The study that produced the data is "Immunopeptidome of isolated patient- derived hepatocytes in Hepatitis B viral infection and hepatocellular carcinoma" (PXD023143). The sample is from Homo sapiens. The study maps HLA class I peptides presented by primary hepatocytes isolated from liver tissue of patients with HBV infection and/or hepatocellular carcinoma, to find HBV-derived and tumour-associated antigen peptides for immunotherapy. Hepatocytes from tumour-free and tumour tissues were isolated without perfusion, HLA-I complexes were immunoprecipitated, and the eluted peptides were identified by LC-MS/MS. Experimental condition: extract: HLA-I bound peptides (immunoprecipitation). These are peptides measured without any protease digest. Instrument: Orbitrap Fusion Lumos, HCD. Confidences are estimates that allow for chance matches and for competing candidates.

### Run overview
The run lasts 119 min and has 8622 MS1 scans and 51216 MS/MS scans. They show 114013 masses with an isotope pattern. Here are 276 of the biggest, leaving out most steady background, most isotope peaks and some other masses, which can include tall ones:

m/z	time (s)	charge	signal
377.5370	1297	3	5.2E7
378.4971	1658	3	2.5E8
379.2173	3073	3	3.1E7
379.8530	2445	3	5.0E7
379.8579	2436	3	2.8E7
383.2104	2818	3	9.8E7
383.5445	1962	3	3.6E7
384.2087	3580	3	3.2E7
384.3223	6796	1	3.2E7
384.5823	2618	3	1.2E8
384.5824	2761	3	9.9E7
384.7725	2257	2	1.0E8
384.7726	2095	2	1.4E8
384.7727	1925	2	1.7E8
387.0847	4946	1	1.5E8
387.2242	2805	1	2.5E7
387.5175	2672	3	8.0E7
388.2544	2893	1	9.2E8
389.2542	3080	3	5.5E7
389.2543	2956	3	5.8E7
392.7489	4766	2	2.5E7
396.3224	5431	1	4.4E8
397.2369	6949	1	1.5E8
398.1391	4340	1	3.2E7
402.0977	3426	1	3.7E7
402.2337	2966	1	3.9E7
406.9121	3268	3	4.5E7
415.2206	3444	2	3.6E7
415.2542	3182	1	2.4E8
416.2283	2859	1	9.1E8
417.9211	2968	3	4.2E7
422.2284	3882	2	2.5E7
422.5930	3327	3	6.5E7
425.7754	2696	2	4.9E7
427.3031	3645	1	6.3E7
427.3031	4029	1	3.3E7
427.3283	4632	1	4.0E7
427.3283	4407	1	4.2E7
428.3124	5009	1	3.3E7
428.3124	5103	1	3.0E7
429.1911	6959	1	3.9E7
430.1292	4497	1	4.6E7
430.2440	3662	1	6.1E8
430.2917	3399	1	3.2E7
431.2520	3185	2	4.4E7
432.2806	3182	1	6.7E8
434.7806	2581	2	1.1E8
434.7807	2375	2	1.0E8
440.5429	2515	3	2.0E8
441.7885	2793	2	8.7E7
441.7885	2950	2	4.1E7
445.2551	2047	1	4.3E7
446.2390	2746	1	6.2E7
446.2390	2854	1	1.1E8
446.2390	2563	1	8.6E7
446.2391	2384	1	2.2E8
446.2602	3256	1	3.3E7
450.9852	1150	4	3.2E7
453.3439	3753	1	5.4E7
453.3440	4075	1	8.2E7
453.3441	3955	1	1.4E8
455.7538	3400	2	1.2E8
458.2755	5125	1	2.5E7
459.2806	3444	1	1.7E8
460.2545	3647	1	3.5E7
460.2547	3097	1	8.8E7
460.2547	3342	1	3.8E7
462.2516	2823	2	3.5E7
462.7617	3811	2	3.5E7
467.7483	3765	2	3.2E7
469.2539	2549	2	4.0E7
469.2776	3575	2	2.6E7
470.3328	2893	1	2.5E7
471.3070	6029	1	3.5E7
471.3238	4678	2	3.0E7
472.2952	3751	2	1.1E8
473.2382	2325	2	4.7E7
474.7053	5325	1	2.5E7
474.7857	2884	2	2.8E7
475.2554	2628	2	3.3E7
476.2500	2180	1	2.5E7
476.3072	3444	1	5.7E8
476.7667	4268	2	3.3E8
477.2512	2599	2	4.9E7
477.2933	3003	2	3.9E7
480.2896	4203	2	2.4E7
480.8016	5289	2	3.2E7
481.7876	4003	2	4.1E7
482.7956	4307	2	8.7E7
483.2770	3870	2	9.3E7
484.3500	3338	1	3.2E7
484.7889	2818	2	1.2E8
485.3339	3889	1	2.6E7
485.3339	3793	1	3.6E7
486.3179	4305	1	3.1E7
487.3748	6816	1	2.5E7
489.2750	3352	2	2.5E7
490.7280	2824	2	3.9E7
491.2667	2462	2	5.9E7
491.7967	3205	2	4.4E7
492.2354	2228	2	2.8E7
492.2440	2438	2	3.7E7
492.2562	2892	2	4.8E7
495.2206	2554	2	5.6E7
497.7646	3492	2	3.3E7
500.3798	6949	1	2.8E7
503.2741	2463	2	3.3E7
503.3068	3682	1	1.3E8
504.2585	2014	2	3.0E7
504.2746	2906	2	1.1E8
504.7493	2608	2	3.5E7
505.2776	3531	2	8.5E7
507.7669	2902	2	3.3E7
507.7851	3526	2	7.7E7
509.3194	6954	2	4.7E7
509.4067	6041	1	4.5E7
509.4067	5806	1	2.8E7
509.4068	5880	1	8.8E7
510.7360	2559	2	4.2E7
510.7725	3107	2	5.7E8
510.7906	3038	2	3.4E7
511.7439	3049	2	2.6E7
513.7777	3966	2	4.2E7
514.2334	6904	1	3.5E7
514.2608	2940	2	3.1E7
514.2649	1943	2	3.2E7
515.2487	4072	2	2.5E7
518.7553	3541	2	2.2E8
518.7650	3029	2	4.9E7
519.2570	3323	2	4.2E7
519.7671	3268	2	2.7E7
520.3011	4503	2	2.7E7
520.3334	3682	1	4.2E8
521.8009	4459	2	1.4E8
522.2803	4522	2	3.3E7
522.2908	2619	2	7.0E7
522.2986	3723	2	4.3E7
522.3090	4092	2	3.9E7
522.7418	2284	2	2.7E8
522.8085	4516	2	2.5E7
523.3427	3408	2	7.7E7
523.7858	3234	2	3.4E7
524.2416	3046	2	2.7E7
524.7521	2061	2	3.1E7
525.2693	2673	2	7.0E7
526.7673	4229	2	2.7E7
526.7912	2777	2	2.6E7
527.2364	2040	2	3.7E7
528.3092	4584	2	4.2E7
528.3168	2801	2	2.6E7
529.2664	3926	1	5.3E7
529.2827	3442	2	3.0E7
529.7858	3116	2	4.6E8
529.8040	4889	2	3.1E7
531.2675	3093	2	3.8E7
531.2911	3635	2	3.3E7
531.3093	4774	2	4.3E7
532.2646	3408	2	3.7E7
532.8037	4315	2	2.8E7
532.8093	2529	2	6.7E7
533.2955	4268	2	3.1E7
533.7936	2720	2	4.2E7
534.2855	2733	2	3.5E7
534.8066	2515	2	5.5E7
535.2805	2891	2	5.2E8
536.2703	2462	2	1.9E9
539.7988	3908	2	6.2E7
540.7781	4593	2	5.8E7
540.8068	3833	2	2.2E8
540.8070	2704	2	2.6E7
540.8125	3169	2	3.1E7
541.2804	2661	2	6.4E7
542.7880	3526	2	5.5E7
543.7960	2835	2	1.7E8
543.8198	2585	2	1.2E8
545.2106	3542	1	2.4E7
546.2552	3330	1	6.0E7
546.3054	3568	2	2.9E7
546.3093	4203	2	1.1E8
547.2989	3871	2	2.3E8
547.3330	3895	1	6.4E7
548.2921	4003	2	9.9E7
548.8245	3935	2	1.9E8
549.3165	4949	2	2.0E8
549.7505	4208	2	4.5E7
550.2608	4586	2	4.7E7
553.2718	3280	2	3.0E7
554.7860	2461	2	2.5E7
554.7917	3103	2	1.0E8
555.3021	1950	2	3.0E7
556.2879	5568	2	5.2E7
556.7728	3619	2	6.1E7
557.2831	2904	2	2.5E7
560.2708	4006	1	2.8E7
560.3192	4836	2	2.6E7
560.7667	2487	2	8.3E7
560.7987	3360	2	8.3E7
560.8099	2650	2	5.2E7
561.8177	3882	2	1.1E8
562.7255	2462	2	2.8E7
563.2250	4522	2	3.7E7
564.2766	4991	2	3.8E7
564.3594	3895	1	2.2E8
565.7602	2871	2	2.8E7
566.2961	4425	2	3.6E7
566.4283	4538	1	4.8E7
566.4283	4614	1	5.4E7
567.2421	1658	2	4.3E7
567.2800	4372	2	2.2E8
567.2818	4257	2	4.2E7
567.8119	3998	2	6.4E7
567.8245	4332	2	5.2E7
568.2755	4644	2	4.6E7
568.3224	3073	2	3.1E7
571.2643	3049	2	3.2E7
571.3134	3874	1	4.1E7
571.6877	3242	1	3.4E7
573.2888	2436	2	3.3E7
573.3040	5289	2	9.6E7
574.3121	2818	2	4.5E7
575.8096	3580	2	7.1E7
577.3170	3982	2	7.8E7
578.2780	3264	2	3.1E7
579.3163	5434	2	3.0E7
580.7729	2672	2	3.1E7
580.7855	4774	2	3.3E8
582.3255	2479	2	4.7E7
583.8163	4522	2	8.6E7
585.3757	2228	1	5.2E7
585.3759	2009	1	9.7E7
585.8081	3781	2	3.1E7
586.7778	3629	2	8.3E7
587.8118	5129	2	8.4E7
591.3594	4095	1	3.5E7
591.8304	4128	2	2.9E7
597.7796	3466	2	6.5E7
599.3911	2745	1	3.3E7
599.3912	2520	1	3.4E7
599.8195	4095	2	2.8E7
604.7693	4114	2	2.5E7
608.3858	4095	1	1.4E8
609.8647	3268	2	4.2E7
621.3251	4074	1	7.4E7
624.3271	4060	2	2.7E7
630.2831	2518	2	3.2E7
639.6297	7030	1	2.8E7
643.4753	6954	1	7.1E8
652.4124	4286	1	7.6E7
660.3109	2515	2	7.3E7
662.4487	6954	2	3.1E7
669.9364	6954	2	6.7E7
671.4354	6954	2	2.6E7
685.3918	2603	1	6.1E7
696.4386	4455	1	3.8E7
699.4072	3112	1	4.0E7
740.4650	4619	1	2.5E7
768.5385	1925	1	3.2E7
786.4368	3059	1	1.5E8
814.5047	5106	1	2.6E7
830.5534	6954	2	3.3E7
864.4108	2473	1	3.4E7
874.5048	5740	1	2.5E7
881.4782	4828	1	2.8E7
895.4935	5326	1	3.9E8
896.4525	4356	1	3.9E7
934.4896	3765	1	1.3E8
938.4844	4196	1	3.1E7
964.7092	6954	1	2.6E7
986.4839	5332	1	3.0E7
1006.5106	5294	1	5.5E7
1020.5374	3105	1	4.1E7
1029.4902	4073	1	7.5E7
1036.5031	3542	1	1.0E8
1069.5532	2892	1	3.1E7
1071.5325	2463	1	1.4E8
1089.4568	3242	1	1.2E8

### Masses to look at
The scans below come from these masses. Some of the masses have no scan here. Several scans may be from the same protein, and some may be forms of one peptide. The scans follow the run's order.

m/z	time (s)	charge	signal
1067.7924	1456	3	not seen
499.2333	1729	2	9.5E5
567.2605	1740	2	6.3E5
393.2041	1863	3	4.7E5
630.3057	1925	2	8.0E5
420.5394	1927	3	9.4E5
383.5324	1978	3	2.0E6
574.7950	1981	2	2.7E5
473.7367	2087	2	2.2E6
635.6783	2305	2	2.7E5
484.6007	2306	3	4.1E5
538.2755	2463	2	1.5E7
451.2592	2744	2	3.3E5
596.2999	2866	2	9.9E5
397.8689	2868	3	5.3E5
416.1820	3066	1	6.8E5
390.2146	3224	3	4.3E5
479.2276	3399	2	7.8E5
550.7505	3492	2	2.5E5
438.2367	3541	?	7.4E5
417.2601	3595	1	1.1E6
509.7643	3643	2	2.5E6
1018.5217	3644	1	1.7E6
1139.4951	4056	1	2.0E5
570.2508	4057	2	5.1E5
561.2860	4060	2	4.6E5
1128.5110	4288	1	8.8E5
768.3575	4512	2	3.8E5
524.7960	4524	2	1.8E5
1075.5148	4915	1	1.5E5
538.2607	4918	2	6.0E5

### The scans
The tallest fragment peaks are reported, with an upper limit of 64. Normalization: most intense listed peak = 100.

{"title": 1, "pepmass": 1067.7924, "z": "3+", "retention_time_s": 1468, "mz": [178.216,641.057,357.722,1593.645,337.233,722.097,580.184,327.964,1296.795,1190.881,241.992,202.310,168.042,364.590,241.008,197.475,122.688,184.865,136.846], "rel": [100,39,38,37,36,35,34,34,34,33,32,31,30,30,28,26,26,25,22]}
Likeliest peptide: none found

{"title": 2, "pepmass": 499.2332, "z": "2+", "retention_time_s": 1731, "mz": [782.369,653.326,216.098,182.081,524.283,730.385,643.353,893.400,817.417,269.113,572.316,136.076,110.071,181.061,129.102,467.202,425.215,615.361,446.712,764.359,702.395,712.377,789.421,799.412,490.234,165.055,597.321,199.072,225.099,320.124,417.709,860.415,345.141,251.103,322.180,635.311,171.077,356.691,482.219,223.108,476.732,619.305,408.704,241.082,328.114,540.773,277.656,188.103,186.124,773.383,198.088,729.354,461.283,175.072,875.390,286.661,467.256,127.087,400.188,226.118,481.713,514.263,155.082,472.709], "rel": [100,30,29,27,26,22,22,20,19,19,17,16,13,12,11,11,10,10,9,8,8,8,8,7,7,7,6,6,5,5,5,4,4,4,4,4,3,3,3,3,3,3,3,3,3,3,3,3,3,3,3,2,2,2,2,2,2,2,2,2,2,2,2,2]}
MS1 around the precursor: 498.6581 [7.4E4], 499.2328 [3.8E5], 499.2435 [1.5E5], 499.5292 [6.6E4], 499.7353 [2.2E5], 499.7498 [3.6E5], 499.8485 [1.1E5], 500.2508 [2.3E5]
Likeliest peptide: SQEEVRSY
Confidence: almost certain
Assigned peaks:
- 136.076: immonium Y
- 182.081: y1
- 188.103: a2
- 198.088: b2-H2O
- 199.072: b2-NH3
- 216.098: b2
- 251.103: y2-H2O
- 269.113: y2
- 328.114: b3-NH3
- 345.141: b3
- 400.188: b7-NH3++
- 425.215: y3
- 446.712: y7-H2O++
- 514.263: int(EEVR)
- 524.283: y4
- 635.311: y5-H2O
- 653.326: y5
- 729.354: b6
- 764.359: y6-H2O
- 782.369: y6
- 893.400: y7-NH3

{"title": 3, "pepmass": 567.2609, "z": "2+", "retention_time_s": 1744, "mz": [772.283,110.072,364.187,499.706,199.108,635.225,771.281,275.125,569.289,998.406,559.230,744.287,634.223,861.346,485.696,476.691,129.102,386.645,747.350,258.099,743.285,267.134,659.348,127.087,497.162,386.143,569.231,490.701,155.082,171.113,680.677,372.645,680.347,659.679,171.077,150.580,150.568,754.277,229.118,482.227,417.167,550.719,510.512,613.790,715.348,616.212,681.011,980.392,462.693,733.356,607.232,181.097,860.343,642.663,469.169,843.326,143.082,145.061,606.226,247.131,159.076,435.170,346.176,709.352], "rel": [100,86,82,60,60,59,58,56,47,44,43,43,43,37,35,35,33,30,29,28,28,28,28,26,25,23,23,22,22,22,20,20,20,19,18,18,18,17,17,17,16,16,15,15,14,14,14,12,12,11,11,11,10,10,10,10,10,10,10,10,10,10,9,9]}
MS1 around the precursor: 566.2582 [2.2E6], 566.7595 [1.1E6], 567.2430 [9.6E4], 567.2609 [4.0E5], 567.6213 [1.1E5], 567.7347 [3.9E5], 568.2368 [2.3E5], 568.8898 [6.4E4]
Likeliest peptide: none found

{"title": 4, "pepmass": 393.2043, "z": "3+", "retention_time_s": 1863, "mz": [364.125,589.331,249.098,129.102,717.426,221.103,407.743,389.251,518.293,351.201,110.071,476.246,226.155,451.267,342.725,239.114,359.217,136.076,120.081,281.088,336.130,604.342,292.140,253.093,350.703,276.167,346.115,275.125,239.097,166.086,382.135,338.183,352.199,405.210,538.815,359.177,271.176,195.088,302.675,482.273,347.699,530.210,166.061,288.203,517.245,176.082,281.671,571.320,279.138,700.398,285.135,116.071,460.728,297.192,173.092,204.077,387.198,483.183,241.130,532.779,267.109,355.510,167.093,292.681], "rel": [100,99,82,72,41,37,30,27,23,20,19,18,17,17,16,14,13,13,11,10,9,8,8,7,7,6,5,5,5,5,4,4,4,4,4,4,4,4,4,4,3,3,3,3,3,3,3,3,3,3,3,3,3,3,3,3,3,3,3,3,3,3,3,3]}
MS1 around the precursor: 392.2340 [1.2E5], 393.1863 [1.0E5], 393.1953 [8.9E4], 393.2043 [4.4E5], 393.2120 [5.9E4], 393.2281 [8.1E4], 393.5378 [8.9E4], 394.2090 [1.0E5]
Likeliest peptide: [-17.0265]-QHDPKAETRL
Confidence: almost certain
Assigned peaks:
- 110.071: immonium H
- 221.103: a2
- 226.155: int(PK)
- 249.098: b2
- 253.093: int(HD)
- 271.176: y2-NH3
- 288.203: y2
- 297.192: int(PKA)
- 336.130: a3
- 346.115: b3-H2O
- 350.703: y6-NH3++
- 359.217: y6++
- 364.125: b3
- 387.198: prec-H2O+++
- 389.251: y3
- 407.743: y7++
- 518.293: y4
- 571.320: y5-H2O
- 589.331: y5
- 700.398: y6-NH3
- 717.426: y6

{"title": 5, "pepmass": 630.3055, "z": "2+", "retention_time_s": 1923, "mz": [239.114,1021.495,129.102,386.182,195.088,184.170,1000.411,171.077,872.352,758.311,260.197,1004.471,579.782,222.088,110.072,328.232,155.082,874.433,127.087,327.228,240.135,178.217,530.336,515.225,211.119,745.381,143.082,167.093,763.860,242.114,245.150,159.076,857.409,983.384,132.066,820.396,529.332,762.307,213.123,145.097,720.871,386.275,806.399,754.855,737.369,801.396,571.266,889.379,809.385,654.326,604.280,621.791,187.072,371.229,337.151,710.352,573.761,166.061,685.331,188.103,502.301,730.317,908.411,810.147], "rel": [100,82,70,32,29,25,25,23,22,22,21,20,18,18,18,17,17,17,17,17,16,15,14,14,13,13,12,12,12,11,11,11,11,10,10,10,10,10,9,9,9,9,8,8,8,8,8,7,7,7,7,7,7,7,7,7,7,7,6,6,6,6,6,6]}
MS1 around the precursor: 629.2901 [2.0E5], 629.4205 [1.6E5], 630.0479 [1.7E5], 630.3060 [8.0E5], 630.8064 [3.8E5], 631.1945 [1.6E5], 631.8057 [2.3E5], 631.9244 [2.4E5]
Likeliest peptide: THFENENQKL
Confidence: almost certain
Assigned peaks:
- 110.072: immonium H
- 211.119: a2
- 239.114: b2
- 260.197: y2
- 371.229: y3-NH3
- 386.182: b3
- 502.301: y4
- 515.225: b4
- 571.266: y9-NH3++
- 579.782: y9++
- 621.791: prec-NH3++
- 730.317: a6
- 745.381: y6
- 758.311: b6
- 857.409: y7-NH3
- 872.352: b7
- 874.433: y7
- 983.384: b8-NH3
- 1000.411: b8
- 1004.471: y8-NH3
- 1021.495: y8

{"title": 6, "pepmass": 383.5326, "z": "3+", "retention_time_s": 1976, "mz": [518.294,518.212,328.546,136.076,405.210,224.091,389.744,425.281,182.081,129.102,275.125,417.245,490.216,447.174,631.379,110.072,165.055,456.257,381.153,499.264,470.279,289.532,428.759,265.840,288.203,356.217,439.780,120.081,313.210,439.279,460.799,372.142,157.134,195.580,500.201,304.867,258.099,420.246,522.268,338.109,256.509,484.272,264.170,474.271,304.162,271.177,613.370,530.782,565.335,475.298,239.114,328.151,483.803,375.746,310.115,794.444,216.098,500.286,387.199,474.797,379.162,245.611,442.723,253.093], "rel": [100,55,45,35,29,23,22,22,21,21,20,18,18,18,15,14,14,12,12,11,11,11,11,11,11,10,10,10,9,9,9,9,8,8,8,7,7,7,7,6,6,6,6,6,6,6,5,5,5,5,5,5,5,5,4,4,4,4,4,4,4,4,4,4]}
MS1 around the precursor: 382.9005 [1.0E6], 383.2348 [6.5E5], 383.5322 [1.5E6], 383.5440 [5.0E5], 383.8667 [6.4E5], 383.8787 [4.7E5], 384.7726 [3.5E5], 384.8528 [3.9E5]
Likeliest peptide: HHDGAITERL
Confidence: almost certain
Assigned peaks:
- 110.072: immonium H
- 195.580: b3++
- 224.091: b4++
- 271.177: y2-NH3
- 275.125: b2
- 288.203: y2
- 310.115: int(HDG)
- 372.142: b3-H2O
- 381.153: int(HDGA)
- 387.199: int(TER)
- 417.245: y3
- 447.174: b4
- 490.216: a5
- 500.201: b5-H2O
- 500.286: y4-H2O
- 518.212: b5
- 518.294: y4
- 613.370: y5-H2O
- 631.379: y5

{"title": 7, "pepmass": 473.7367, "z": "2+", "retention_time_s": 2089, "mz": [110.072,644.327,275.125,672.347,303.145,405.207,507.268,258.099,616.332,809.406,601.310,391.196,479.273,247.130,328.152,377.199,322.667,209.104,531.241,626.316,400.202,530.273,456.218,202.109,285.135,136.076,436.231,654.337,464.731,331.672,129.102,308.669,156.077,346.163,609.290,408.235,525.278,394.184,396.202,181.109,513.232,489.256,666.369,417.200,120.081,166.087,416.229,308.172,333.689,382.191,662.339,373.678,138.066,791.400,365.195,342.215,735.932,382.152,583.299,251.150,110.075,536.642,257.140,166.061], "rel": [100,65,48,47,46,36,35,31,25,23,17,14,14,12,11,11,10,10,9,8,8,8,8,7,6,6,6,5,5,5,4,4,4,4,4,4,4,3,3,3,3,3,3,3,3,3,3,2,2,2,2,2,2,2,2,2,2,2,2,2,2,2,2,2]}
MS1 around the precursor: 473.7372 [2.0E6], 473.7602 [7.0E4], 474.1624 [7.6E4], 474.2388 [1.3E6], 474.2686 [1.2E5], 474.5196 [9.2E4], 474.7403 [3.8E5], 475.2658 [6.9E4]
Likeliest peptide: HHAAGGLHF
Confidence: almost certain
Assigned peaks:
- 110.072: immonium H
- 120.081: immonium F
- 166.087: y1
- 209.104: b4++
- 247.130: a2
- 251.150: int(LH)
- 275.125: b2
- 285.135: y2-H2O
- 303.145: y2
- 308.172: int(GLH)
- 322.667: b7++
- 328.152: b3-H2O
- 346.163: b3
- 365.195: int(GGLH)
- 382.191: b8-H2O++
- 391.196: b8++
- 405.207: y8++
- 416.229: y3
- 417.200: b4
- 464.731: prec-H2O++
- 513.232: b6-H2O
- 530.273: y5
- 531.241: b6
- 601.310: y6
- 616.332: a7
- 626.316: b7-H2O
- 644.327: b7
- 672.347: y7
- 809.406: y8

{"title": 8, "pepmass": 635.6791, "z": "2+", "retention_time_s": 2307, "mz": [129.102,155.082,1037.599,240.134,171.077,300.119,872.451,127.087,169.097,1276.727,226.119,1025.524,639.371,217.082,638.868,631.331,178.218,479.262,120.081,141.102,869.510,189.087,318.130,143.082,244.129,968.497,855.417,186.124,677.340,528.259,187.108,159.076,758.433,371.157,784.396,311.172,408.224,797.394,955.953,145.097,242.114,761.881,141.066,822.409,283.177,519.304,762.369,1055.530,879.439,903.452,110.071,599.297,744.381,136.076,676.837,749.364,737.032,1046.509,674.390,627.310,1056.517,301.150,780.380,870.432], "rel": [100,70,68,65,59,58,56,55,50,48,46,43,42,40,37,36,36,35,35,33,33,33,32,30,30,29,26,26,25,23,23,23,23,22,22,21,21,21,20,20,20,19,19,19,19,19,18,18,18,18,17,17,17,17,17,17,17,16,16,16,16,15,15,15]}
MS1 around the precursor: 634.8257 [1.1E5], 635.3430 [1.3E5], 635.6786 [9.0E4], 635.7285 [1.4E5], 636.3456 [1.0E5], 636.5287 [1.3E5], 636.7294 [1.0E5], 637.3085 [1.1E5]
Likeliest peptide: not identified

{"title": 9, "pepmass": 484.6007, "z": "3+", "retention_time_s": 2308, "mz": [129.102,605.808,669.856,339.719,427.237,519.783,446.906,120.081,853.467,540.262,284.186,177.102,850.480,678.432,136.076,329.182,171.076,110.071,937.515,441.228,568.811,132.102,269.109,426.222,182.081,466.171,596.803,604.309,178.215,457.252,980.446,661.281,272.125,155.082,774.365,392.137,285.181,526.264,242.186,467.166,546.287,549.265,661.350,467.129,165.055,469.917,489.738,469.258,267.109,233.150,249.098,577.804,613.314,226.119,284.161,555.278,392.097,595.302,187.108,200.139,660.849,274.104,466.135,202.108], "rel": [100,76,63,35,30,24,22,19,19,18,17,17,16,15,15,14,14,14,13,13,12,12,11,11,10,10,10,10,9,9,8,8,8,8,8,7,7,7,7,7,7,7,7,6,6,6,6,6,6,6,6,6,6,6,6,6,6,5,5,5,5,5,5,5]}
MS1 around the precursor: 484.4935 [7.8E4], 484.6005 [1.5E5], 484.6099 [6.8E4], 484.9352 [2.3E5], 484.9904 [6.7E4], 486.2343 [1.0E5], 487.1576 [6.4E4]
Likeliest peptide: IKGDTSGDYRKVL
Confidence: almost certain
Assigned peaks:
- 132.102: y1
- 136.076: immonium Y
- 242.186: b2
- 274.104: int(GDT)
- 339.719: y5++
- 446.906: y12+++
- 469.258: y8++
- 519.783: y9++
- 596.803: y11-H2O++
- 605.808: y11++
- 660.849: b12++
- 661.350: b12++ 13C
- 669.856: y12++
- 678.432: y5
- 774.365: b8
- 850.480: y7
- 937.515: y8

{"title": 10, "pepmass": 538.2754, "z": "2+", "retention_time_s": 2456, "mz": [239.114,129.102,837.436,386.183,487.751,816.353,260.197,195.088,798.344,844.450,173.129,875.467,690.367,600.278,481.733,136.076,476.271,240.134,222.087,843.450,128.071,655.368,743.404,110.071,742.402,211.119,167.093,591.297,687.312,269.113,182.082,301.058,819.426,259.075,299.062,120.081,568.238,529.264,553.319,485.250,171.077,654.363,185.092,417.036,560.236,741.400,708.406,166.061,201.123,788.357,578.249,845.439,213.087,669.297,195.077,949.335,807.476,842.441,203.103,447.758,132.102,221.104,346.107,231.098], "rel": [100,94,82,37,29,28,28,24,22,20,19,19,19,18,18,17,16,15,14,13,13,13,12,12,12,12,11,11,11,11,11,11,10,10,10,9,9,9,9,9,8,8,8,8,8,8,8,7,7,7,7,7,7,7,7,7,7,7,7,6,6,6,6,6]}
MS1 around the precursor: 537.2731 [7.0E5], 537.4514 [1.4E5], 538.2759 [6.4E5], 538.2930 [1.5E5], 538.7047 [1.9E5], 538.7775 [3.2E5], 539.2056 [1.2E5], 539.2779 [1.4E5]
Likeliest peptide: THFVDSEKL
Confidence: almost certain
Assigned peaks:
- 110.071: immonium H
- 120.081: immonium F
- 132.102: y1
- 211.119: a2
- 221.104: b2-H2O
- 239.114: b2
- 260.197: y2
- 386.183: b3
- 476.271: y4
- 485.250: b4
- 487.751: y8++
- 591.297: y5
- 600.278: b5
- 669.297: b6-H2O
- 687.312: b6
- 690.367: y6
- 788.357: a7
- 798.344: b7-H2O
- 816.353: b7
- 819.426: y7-H2O
- 837.436: y7

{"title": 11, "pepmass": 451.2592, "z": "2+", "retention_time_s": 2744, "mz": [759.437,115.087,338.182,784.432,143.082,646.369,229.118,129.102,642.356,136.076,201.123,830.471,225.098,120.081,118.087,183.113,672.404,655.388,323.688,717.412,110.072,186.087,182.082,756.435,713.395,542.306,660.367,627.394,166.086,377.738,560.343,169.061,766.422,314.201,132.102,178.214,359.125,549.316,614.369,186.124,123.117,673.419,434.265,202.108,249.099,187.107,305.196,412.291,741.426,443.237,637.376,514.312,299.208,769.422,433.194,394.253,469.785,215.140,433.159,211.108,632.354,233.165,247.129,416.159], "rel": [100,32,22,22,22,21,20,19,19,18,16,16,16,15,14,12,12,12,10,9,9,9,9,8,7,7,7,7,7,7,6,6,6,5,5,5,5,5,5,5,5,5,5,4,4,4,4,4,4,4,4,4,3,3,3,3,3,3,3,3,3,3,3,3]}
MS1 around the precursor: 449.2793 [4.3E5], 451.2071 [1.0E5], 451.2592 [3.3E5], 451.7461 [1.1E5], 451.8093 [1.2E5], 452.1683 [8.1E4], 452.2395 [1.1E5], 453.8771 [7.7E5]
Likeliest peptide: AASGRVLEV
Confidence: almost certain
Assigned peaks:
- 115.087: a2
- 118.087: y1
- 143.082: b2
- 229.118: y2-H2O
- 247.129: y2
- 443.237: b5
- 514.312: a6
- 542.306: b6
- 627.394: a7
- 637.376: b7-H2O
- 655.388: b7
- 672.404: y6
- 741.426: y7-H2O
- 756.435: a8
- 759.437: y7
- 766.422: b8-H2O
- 784.432: b8
- 830.471: y8

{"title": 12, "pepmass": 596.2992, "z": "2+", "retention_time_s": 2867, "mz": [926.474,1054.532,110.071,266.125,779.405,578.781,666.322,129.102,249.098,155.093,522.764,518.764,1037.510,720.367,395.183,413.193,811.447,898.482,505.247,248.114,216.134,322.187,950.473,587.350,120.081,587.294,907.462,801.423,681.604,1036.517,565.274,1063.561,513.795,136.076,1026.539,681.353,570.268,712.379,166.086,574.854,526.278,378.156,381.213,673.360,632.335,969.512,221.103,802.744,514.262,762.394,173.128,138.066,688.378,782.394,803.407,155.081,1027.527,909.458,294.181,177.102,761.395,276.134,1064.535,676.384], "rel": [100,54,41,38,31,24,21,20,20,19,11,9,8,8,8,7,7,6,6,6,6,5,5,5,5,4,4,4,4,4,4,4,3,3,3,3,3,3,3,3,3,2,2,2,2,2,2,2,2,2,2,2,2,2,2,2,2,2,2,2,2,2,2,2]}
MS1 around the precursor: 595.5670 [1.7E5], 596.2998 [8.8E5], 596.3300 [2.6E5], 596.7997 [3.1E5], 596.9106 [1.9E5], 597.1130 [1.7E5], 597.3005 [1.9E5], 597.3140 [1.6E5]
Likeliest peptide: HQFITNERF
Confidence: almost certain
Assigned peaks:
- 110.071: immonium H
- 120.081: immonium F
- 166.086: y1
- 248.114: b2-H2O
- 249.098: b2-NH3
- 266.125: b2
- 276.134: int(QF)
- 322.187: y2
- 395.183: b3-H2O
- 413.193: b3
- 505.247: b8-NH3++
- 518.764: y8-H2O++
- 526.278: b4
- 565.274: y4
- 587.294: prec-H2O++
- 666.322: y5
- 761.395: y6-H2O
- 779.405: y6
- 926.474: y7
- 1036.517: y8-H2O
- 1037.510: y8-NH3
- 1054.532: y8

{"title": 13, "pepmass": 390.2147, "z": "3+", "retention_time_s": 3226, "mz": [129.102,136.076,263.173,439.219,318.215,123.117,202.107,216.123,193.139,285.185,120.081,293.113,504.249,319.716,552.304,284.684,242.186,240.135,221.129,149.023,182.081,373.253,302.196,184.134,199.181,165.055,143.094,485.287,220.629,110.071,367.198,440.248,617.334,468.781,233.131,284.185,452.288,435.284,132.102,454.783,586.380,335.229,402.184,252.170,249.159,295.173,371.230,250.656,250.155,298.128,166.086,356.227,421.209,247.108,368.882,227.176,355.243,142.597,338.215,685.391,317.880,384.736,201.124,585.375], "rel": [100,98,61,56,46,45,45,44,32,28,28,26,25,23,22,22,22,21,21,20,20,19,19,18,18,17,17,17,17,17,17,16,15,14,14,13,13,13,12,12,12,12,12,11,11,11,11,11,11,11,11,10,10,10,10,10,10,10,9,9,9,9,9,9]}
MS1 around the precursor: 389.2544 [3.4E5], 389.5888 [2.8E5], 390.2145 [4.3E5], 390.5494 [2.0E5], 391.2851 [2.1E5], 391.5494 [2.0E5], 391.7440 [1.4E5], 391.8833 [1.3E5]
Likeliest peptide: M[+15.9949]LKDIIKEY
Confidence: almost certain
Assigned peaks:
- 136.076: immonium Y
- 182.081: y1
- 233.131: a2
- 293.113: y2-H2O
- 368.882: prec-CH4SO+++
- 371.230: int(IKE)
- 421.209: y3-H2O
- 439.219: y3
- 440.248: b4-CH4SO
- 504.249: b4
- 552.304: y4
- 617.334: b5

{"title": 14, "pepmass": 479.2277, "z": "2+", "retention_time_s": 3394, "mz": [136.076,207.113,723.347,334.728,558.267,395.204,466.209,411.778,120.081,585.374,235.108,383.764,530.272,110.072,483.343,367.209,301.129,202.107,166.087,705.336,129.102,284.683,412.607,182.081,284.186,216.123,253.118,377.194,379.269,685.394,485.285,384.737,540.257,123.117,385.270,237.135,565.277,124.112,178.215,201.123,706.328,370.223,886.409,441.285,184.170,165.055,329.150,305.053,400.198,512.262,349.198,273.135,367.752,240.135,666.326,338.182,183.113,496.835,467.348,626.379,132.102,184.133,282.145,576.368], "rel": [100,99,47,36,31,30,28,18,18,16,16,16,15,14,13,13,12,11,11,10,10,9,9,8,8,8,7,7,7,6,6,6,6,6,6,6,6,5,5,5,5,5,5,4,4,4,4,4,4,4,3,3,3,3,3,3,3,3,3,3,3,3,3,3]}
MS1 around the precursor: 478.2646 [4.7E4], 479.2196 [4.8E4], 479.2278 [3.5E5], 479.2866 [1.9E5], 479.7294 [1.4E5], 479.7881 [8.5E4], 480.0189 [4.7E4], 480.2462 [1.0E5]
Likeliest peptide: AYGTVHYF
Confidence: almost certain
Assigned peaks:
- 110.072: immonium H
- 120.081: immonium F
- 136.076: immonium Y
- 166.087: y1
- 183.113: int(TV-H2O)
- 201.123: int(TV)
- 207.113: a2
- 235.108: b2
- 237.135: int(VH)
- 273.135: int(HY-CO)
- 301.129: int(HY)
- 329.150: y2
- 338.182: int(TVH)
- 395.204: int(GTVH)
- 400.198: int(VHY)
- 466.209: y3
- 565.277: y4
- 666.326: y5
- 705.336: y6-H2O
- 723.347: y6
- 886.409: y7

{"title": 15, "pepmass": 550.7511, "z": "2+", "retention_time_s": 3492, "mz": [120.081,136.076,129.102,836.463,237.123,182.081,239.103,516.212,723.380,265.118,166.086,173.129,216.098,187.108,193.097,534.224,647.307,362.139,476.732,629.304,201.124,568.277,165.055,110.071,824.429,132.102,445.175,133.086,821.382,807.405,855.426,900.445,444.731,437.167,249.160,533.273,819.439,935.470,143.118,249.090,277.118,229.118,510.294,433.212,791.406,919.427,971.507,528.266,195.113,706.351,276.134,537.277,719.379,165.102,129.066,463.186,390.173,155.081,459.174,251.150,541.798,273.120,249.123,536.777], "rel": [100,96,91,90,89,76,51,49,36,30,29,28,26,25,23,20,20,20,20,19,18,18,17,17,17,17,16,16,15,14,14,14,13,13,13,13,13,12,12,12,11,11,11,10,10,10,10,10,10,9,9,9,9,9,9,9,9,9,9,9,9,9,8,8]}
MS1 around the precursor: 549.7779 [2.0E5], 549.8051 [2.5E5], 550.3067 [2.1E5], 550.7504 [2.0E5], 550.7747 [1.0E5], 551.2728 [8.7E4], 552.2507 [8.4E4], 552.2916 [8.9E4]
Likeliest peptide: DVM[+15.9949]TALSQGY
Confidence: almost certain
Assigned peaks:
- 136.076: immonium Y
- 182.081: y1
- 187.108: a2
- 239.103: y2
- 273.120: int(SQG)
- 362.139: b3
- 433.212: int(M[+15.9949]TAL)
- 437.167: y4-NH3
- 445.175: b4-H2O
- 463.186: b4
- 516.212: b5-H2O
- 534.224: b5
- 629.304: b6-H2O
- 647.307: b6
- 855.426: b9-CH4SO
- 919.427: b9

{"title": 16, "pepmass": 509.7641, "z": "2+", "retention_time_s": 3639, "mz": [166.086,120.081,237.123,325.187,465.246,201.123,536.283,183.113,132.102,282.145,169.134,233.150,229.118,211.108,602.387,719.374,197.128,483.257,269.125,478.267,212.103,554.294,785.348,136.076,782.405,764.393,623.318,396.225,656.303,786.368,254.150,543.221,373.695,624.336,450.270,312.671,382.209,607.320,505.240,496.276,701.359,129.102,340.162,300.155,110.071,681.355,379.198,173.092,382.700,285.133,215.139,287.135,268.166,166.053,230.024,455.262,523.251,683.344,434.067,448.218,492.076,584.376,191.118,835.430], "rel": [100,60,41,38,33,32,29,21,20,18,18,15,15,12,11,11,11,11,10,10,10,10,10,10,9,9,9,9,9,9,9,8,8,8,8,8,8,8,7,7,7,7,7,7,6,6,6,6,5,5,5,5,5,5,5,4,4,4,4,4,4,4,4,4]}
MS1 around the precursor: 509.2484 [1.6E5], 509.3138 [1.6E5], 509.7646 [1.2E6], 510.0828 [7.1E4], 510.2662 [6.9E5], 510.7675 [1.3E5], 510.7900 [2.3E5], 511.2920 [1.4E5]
Likeliest peptide: EVAPVQGTAF
Confidence: almost certain
Assigned peaks:
- 120.081: immonium F
- 166.086: y1
- 169.134: int(PV-CO)
- 173.092: int(TA)
- 197.128: int(PV)
- 201.123: a2
- 211.108: b2-H2O
- 229.118: b2
- 237.123: y2
- 268.166: int(VAP)
- 269.125: int(QGT-H2O)
- 282.145: b3-H2O
- 287.135: int(QGT)
- 300.155: b3
- 325.187: int(PVQ)
- 379.198: b4-H2O
- 382.209: int(PVQG)
- 396.225: int(APVQ)
- 478.267: b5-H2O
- 483.257: int(PVQGT)
- 496.276: b5
- 505.240: y5-H2O
- 523.251: y5
- 554.294: int(PVQGTA)
- 624.336: b6
- 681.355: b7
- 701.359: y7-H2O
- 719.374: y7
- 764.393: b8-H2O
- 782.405: b8
- 835.430: b9-H2O

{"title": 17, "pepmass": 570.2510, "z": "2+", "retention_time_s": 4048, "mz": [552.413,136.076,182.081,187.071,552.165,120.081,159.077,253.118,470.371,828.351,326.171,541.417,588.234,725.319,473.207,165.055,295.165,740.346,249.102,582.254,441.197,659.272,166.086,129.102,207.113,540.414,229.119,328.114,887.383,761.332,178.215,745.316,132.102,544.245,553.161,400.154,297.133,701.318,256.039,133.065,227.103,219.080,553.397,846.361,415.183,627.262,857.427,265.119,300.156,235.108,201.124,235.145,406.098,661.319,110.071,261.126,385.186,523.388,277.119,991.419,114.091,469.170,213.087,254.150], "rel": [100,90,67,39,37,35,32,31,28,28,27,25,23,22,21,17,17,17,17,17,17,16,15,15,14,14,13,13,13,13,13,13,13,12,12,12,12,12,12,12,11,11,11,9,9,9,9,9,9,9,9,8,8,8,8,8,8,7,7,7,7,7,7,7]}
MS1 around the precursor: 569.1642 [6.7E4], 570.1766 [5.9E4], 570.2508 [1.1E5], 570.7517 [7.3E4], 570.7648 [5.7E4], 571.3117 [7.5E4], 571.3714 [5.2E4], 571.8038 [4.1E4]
Likeliest peptide: DAIDPDLM[+15.9949]AY
Confidence: almost certain
Assigned peaks:
- 136.076: immonium Y
- 159.077: a2
- 182.081: y1
- 187.071: b2
- 235.108: y2-H2O
- 253.118: y2
- 300.156: b3
- 326.171: int(IDP)
- 328.114: int(DPD)
- 400.154: y3
- 415.183: b4
- 441.197: int(IDPD)
- 473.207: int(PDLM[+15.9949])
- 544.245: int(PDLM[+15.9949]A)
- 627.262: b6
- 661.319: y6-CH4SO
- 725.319: y6
- 740.346: b7
- 887.383: b8
Another precursor seems to contribute: DHSEIYTYI, 2+, precursor 570.77. Ions: y1 132.102, y2 295.165, b4 469.170, b5 582.254, b6 745.316, b7 846.361

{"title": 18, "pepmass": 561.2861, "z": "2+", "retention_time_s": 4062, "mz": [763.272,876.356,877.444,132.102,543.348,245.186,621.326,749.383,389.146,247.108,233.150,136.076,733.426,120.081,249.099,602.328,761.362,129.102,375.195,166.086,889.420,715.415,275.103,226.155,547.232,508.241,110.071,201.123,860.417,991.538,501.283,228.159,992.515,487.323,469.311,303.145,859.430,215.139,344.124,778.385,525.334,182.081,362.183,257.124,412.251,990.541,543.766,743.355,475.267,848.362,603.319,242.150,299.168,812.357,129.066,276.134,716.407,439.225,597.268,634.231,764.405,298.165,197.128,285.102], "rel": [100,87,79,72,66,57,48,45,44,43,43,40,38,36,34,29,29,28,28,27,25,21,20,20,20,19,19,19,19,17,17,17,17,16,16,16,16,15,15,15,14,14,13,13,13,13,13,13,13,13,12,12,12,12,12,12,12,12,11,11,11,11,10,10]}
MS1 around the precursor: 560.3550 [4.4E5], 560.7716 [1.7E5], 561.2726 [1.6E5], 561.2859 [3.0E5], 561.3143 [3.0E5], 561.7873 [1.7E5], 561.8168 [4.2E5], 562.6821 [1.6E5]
Likeliest peptide: [-17.0265]-QYNPKFQTL
Confidence: almost certain
Assigned peaks:
- 120.081: immonium F
- 132.102: y1
- 136.076: immonium Y
- 215.139: y2-H2O
- 233.150: y2
- 247.108: a2
- 275.103: b2
- 389.146: b3
- 501.283: int(PKFQ)
- 597.268: b5-NH3
- 602.328: int(PKFQT)
- 715.415: y6-H2O
- 733.426: y6
- 743.355: b6-H2O
- 761.362: b6
- 889.420: b7
- 992.515: y8-H2O

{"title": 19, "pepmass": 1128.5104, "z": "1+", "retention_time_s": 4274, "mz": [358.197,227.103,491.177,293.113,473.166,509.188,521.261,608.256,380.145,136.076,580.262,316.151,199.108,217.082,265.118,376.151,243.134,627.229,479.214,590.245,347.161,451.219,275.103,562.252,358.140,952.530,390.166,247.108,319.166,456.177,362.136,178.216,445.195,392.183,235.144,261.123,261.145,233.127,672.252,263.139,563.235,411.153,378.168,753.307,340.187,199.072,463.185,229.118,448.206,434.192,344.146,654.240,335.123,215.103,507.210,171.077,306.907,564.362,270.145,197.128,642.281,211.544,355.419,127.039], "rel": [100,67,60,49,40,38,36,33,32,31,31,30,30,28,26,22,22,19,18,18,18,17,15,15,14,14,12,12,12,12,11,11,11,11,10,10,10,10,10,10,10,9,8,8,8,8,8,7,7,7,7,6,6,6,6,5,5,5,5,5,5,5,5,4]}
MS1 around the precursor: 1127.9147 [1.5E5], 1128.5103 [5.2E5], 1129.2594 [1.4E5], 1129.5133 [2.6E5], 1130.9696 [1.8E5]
Likeliest peptide: EYTDVYPEI
Confidence: almost certain
Assigned peaks:
- 136.076: immonium Y
- 243.134: y2-H2O
- 261.145: y2
- 265.118: a2
- 293.113: b2
- 316.151: int(TDV)
- 340.187: y3-H2O
- 358.197: y3
- 362.136: int(YTD-H2O)
- 378.168: int(DVY)
- 380.145: int(YTD)
- 390.166: int(YPE)
- 479.214: int(YTDV)
- 491.177: b4-H2O
- 509.188: b4
- 521.261: y4
- 580.262: a5
- 590.245: b5-H2O
- 608.256: b5
- 753.307: b6-H2O

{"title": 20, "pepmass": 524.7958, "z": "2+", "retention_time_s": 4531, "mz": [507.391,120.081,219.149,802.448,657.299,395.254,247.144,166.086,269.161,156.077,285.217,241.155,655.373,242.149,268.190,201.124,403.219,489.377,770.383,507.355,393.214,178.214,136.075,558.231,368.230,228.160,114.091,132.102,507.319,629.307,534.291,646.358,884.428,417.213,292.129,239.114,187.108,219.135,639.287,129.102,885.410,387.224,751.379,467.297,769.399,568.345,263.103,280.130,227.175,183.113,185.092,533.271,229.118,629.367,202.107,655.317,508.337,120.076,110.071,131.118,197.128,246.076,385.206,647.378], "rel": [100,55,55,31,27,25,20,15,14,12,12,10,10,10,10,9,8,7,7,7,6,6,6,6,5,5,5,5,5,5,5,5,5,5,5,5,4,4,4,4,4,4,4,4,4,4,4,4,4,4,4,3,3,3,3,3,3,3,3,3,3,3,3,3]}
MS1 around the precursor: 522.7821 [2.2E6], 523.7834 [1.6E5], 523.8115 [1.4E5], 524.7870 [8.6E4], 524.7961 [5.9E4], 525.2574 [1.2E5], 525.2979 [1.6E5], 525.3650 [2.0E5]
Likeliest peptide: FVFSTVVIH
Confidence: almost certain
Assigned peaks:
- 110.071: immonium H
- 120.081: immonium F
- 156.077: y1
- 219.149: a2
- 247.144: b2
- 269.161: y2
- 368.230: y3
- 387.224: int(STVV)
- 467.297: y4
- 568.345: y5
- 655.373: y6
- 802.448: y7

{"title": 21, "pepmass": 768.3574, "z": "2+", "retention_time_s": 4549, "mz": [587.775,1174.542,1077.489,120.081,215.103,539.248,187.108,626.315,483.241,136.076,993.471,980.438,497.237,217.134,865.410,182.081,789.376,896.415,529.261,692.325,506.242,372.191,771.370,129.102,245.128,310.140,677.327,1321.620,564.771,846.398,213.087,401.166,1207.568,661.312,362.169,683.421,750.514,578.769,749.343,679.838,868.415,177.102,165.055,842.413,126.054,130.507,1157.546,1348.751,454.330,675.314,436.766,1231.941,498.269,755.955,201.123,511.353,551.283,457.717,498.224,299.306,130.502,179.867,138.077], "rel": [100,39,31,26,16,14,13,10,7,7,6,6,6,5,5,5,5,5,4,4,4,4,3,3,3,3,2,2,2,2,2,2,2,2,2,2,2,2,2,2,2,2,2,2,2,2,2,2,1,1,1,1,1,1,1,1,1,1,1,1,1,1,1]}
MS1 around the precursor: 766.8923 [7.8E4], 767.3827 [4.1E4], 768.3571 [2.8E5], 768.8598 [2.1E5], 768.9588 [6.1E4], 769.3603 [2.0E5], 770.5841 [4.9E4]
Likeliest peptide: DVFPPDSTKYGFY
Confidence: almost certain
Assigned peaks:
- 120.081: immonium F
- 136.076: immonium Y
- 182.081: y1
- 187.108: a2
- 213.087: int(PD)
- 215.103: b2
- 217.134: int(FP-CO)
- 245.128: int(FP)
- 310.140: int(PPD)
- 362.169: b3
- 401.166: int(PDST)
- 529.261: int(PDSTK)
- 539.248: y9++
- 578.769: y10-H2O++
- 587.775: y10++
- 626.315: int(PPDSTK)
- 661.312: y11++
- 677.327: y5
- 692.325: int(PDSTKY)
- 865.410: y7
- 980.438: y8
- 1077.489: y9
- 1174.542: y10
- 1207.568: b11
- 1321.620: y11

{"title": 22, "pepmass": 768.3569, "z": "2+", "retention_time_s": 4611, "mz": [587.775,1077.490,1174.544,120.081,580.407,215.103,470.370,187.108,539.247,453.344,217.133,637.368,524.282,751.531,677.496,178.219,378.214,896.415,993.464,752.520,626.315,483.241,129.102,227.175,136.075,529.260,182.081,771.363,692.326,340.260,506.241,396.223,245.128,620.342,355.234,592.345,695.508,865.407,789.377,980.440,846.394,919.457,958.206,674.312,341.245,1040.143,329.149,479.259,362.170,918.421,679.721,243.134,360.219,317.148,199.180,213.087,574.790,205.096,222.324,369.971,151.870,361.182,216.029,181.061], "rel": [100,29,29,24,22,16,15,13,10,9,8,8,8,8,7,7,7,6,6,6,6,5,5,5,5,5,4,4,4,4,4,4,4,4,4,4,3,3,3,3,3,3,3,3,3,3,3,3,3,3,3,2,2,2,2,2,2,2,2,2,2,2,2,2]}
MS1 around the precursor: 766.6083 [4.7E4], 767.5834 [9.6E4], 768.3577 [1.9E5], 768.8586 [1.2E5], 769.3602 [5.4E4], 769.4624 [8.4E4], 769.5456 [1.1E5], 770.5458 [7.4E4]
The same precursor as scan 21. Shared peaks include scan 21's b3, y1, y7, y8, y9, y9++, y10 and y10++.
Likeliest peptide: DVFPPDSTKYGFY
Confidence: almost certain
Assigned peaks:
- 120.081: immonium F
- 136.075: immonium Y
- 182.081: y1
- 187.108: a2
- 205.096: int(GF)
- 213.087: int(PD)
- 215.103: b2
- 217.133: int(FP-CO)
- 245.128: int(FP)
- 329.149: y2
- 362.170: b3
- 529.260: int(PDSTK)
- 539.247: y9++
- 587.775: y10++
- 626.315: int(PPDSTK)
- 692.326: int(PDSTKY)
- 865.407: y7
- 980.440: y8
- 1077.490: y9
- 1174.544: y10

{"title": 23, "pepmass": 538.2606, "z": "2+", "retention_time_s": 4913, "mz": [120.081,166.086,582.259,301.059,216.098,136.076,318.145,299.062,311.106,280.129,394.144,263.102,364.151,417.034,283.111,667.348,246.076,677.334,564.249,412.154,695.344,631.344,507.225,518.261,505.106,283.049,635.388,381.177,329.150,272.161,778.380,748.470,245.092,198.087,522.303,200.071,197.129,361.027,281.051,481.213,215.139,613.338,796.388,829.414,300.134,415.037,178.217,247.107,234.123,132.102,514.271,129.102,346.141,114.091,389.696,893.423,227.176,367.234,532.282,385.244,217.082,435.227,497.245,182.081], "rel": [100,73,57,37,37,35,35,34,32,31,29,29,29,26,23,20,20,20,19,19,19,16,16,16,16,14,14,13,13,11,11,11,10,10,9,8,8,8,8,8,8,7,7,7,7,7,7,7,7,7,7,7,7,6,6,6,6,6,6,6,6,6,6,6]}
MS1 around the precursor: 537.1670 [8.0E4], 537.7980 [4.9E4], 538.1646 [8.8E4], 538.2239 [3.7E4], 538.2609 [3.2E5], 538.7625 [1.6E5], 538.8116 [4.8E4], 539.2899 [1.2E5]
Likeliest peptide: M[+15.9949]YTLGITNF
Confidence: almost certain
Assigned peaks:
- 120.081: immonium F
- 136.076: immonium Y
- 166.086: y1
- 197.129: int(TL-H2O)
- 198.087: int(TN-H2O)
- 215.139: int(TL)
- 216.098: int(TN)
- 247.107: b2-CH4SO
- 263.102: y2-NH3
- 272.161: int(TLG)
- 280.129: y2
- 283.111: a2
- 311.106: b2
- 364.151: y3-NH3
- 381.177: y3
- 385.244: int(TLGI)
- 394.144: b3-H2O
- 412.154: b3
- 435.227: int(YTLG)
- 507.225: b4-H2O
- 518.261: b5-CH4SO
- 564.249: b5-H2O
- 582.259: b5
- 631.344: b6-CH4SO
- 667.348: a6
- 677.334: b6-H2O
- 695.344: b6
- 778.380: b7-H2O
- 796.388: b7

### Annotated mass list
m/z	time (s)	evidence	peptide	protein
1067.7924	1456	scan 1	unassigned	-
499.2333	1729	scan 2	SQEEVRSY	HNRNPF
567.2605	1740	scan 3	unassigned	-
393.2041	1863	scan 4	[-17.0265]-QHDPKAETRL	BLTP1
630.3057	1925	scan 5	THFENENQKL	MIA2
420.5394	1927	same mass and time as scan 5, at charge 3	THFENENQKL	MIA2
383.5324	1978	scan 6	HHDGAITERL	CFD
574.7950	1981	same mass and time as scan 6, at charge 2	HHDGAITERL	CFD
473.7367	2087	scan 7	HHAAGGLHF	MAF
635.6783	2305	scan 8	unassigned	-
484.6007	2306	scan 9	IKGDTSGDYRKVL	ANXA4
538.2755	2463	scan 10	THFVDSEKL	HIBCH
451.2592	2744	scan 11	AASGRVLEV	GALM
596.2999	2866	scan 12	HQFITNERF	SORBS1
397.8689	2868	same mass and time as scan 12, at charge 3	HQFITNERF	SORBS1
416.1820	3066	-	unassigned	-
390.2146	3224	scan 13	M[+15.9949]LKDIIKEY	MAGED2
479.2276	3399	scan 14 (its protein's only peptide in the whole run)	AYGTVHYF	LMF2 (rests on one peptide)
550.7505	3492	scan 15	DVM[+15.9949]TALSQGY	LYN
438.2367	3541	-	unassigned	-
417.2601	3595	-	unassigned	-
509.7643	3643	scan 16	EVAPVQGTAF	GALM
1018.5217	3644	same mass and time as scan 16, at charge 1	EVAPVQGTAF	GALM
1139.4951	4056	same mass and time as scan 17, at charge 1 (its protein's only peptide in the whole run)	DAIDPDLM[+15.9949]AY	ZBTB7B (rests on one peptide)
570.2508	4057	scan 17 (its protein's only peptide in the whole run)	DAIDPDLM[+15.9949]AY	ZBTB7B (rests on one peptide)
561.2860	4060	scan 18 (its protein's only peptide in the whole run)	[-17.0265]-QYNPKFQTL	GON4L (or a close relative) (rests on one peptide)
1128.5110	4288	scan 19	EYTDVYPEI	MAGED2 (or a close relative)
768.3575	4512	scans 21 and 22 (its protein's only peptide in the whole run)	DVFPPDSTKYGFY	SLC23A2 (rests on one peptide)
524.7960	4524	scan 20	FVFSTVVIH	HMGCR
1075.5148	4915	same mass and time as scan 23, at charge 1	M[+15.9949]YTLGITNF	ARPC3
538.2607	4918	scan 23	M[+15.9949]YTLGITNF	ARPC3

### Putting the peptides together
- Scans 11 and 16: 2 peptides of Galactose mutarotase (GALM, Q96C23). These scans cover residues 213-222 and 263-271 of its 342 residues.
- Scans 13 and 19: 2 peptides of Melanoma-associated antigen D2 (MAGED2, Q9UNF1). These scans cover residues 305-320 of its 606 residues. 1 of the peptides could also come from a close relative.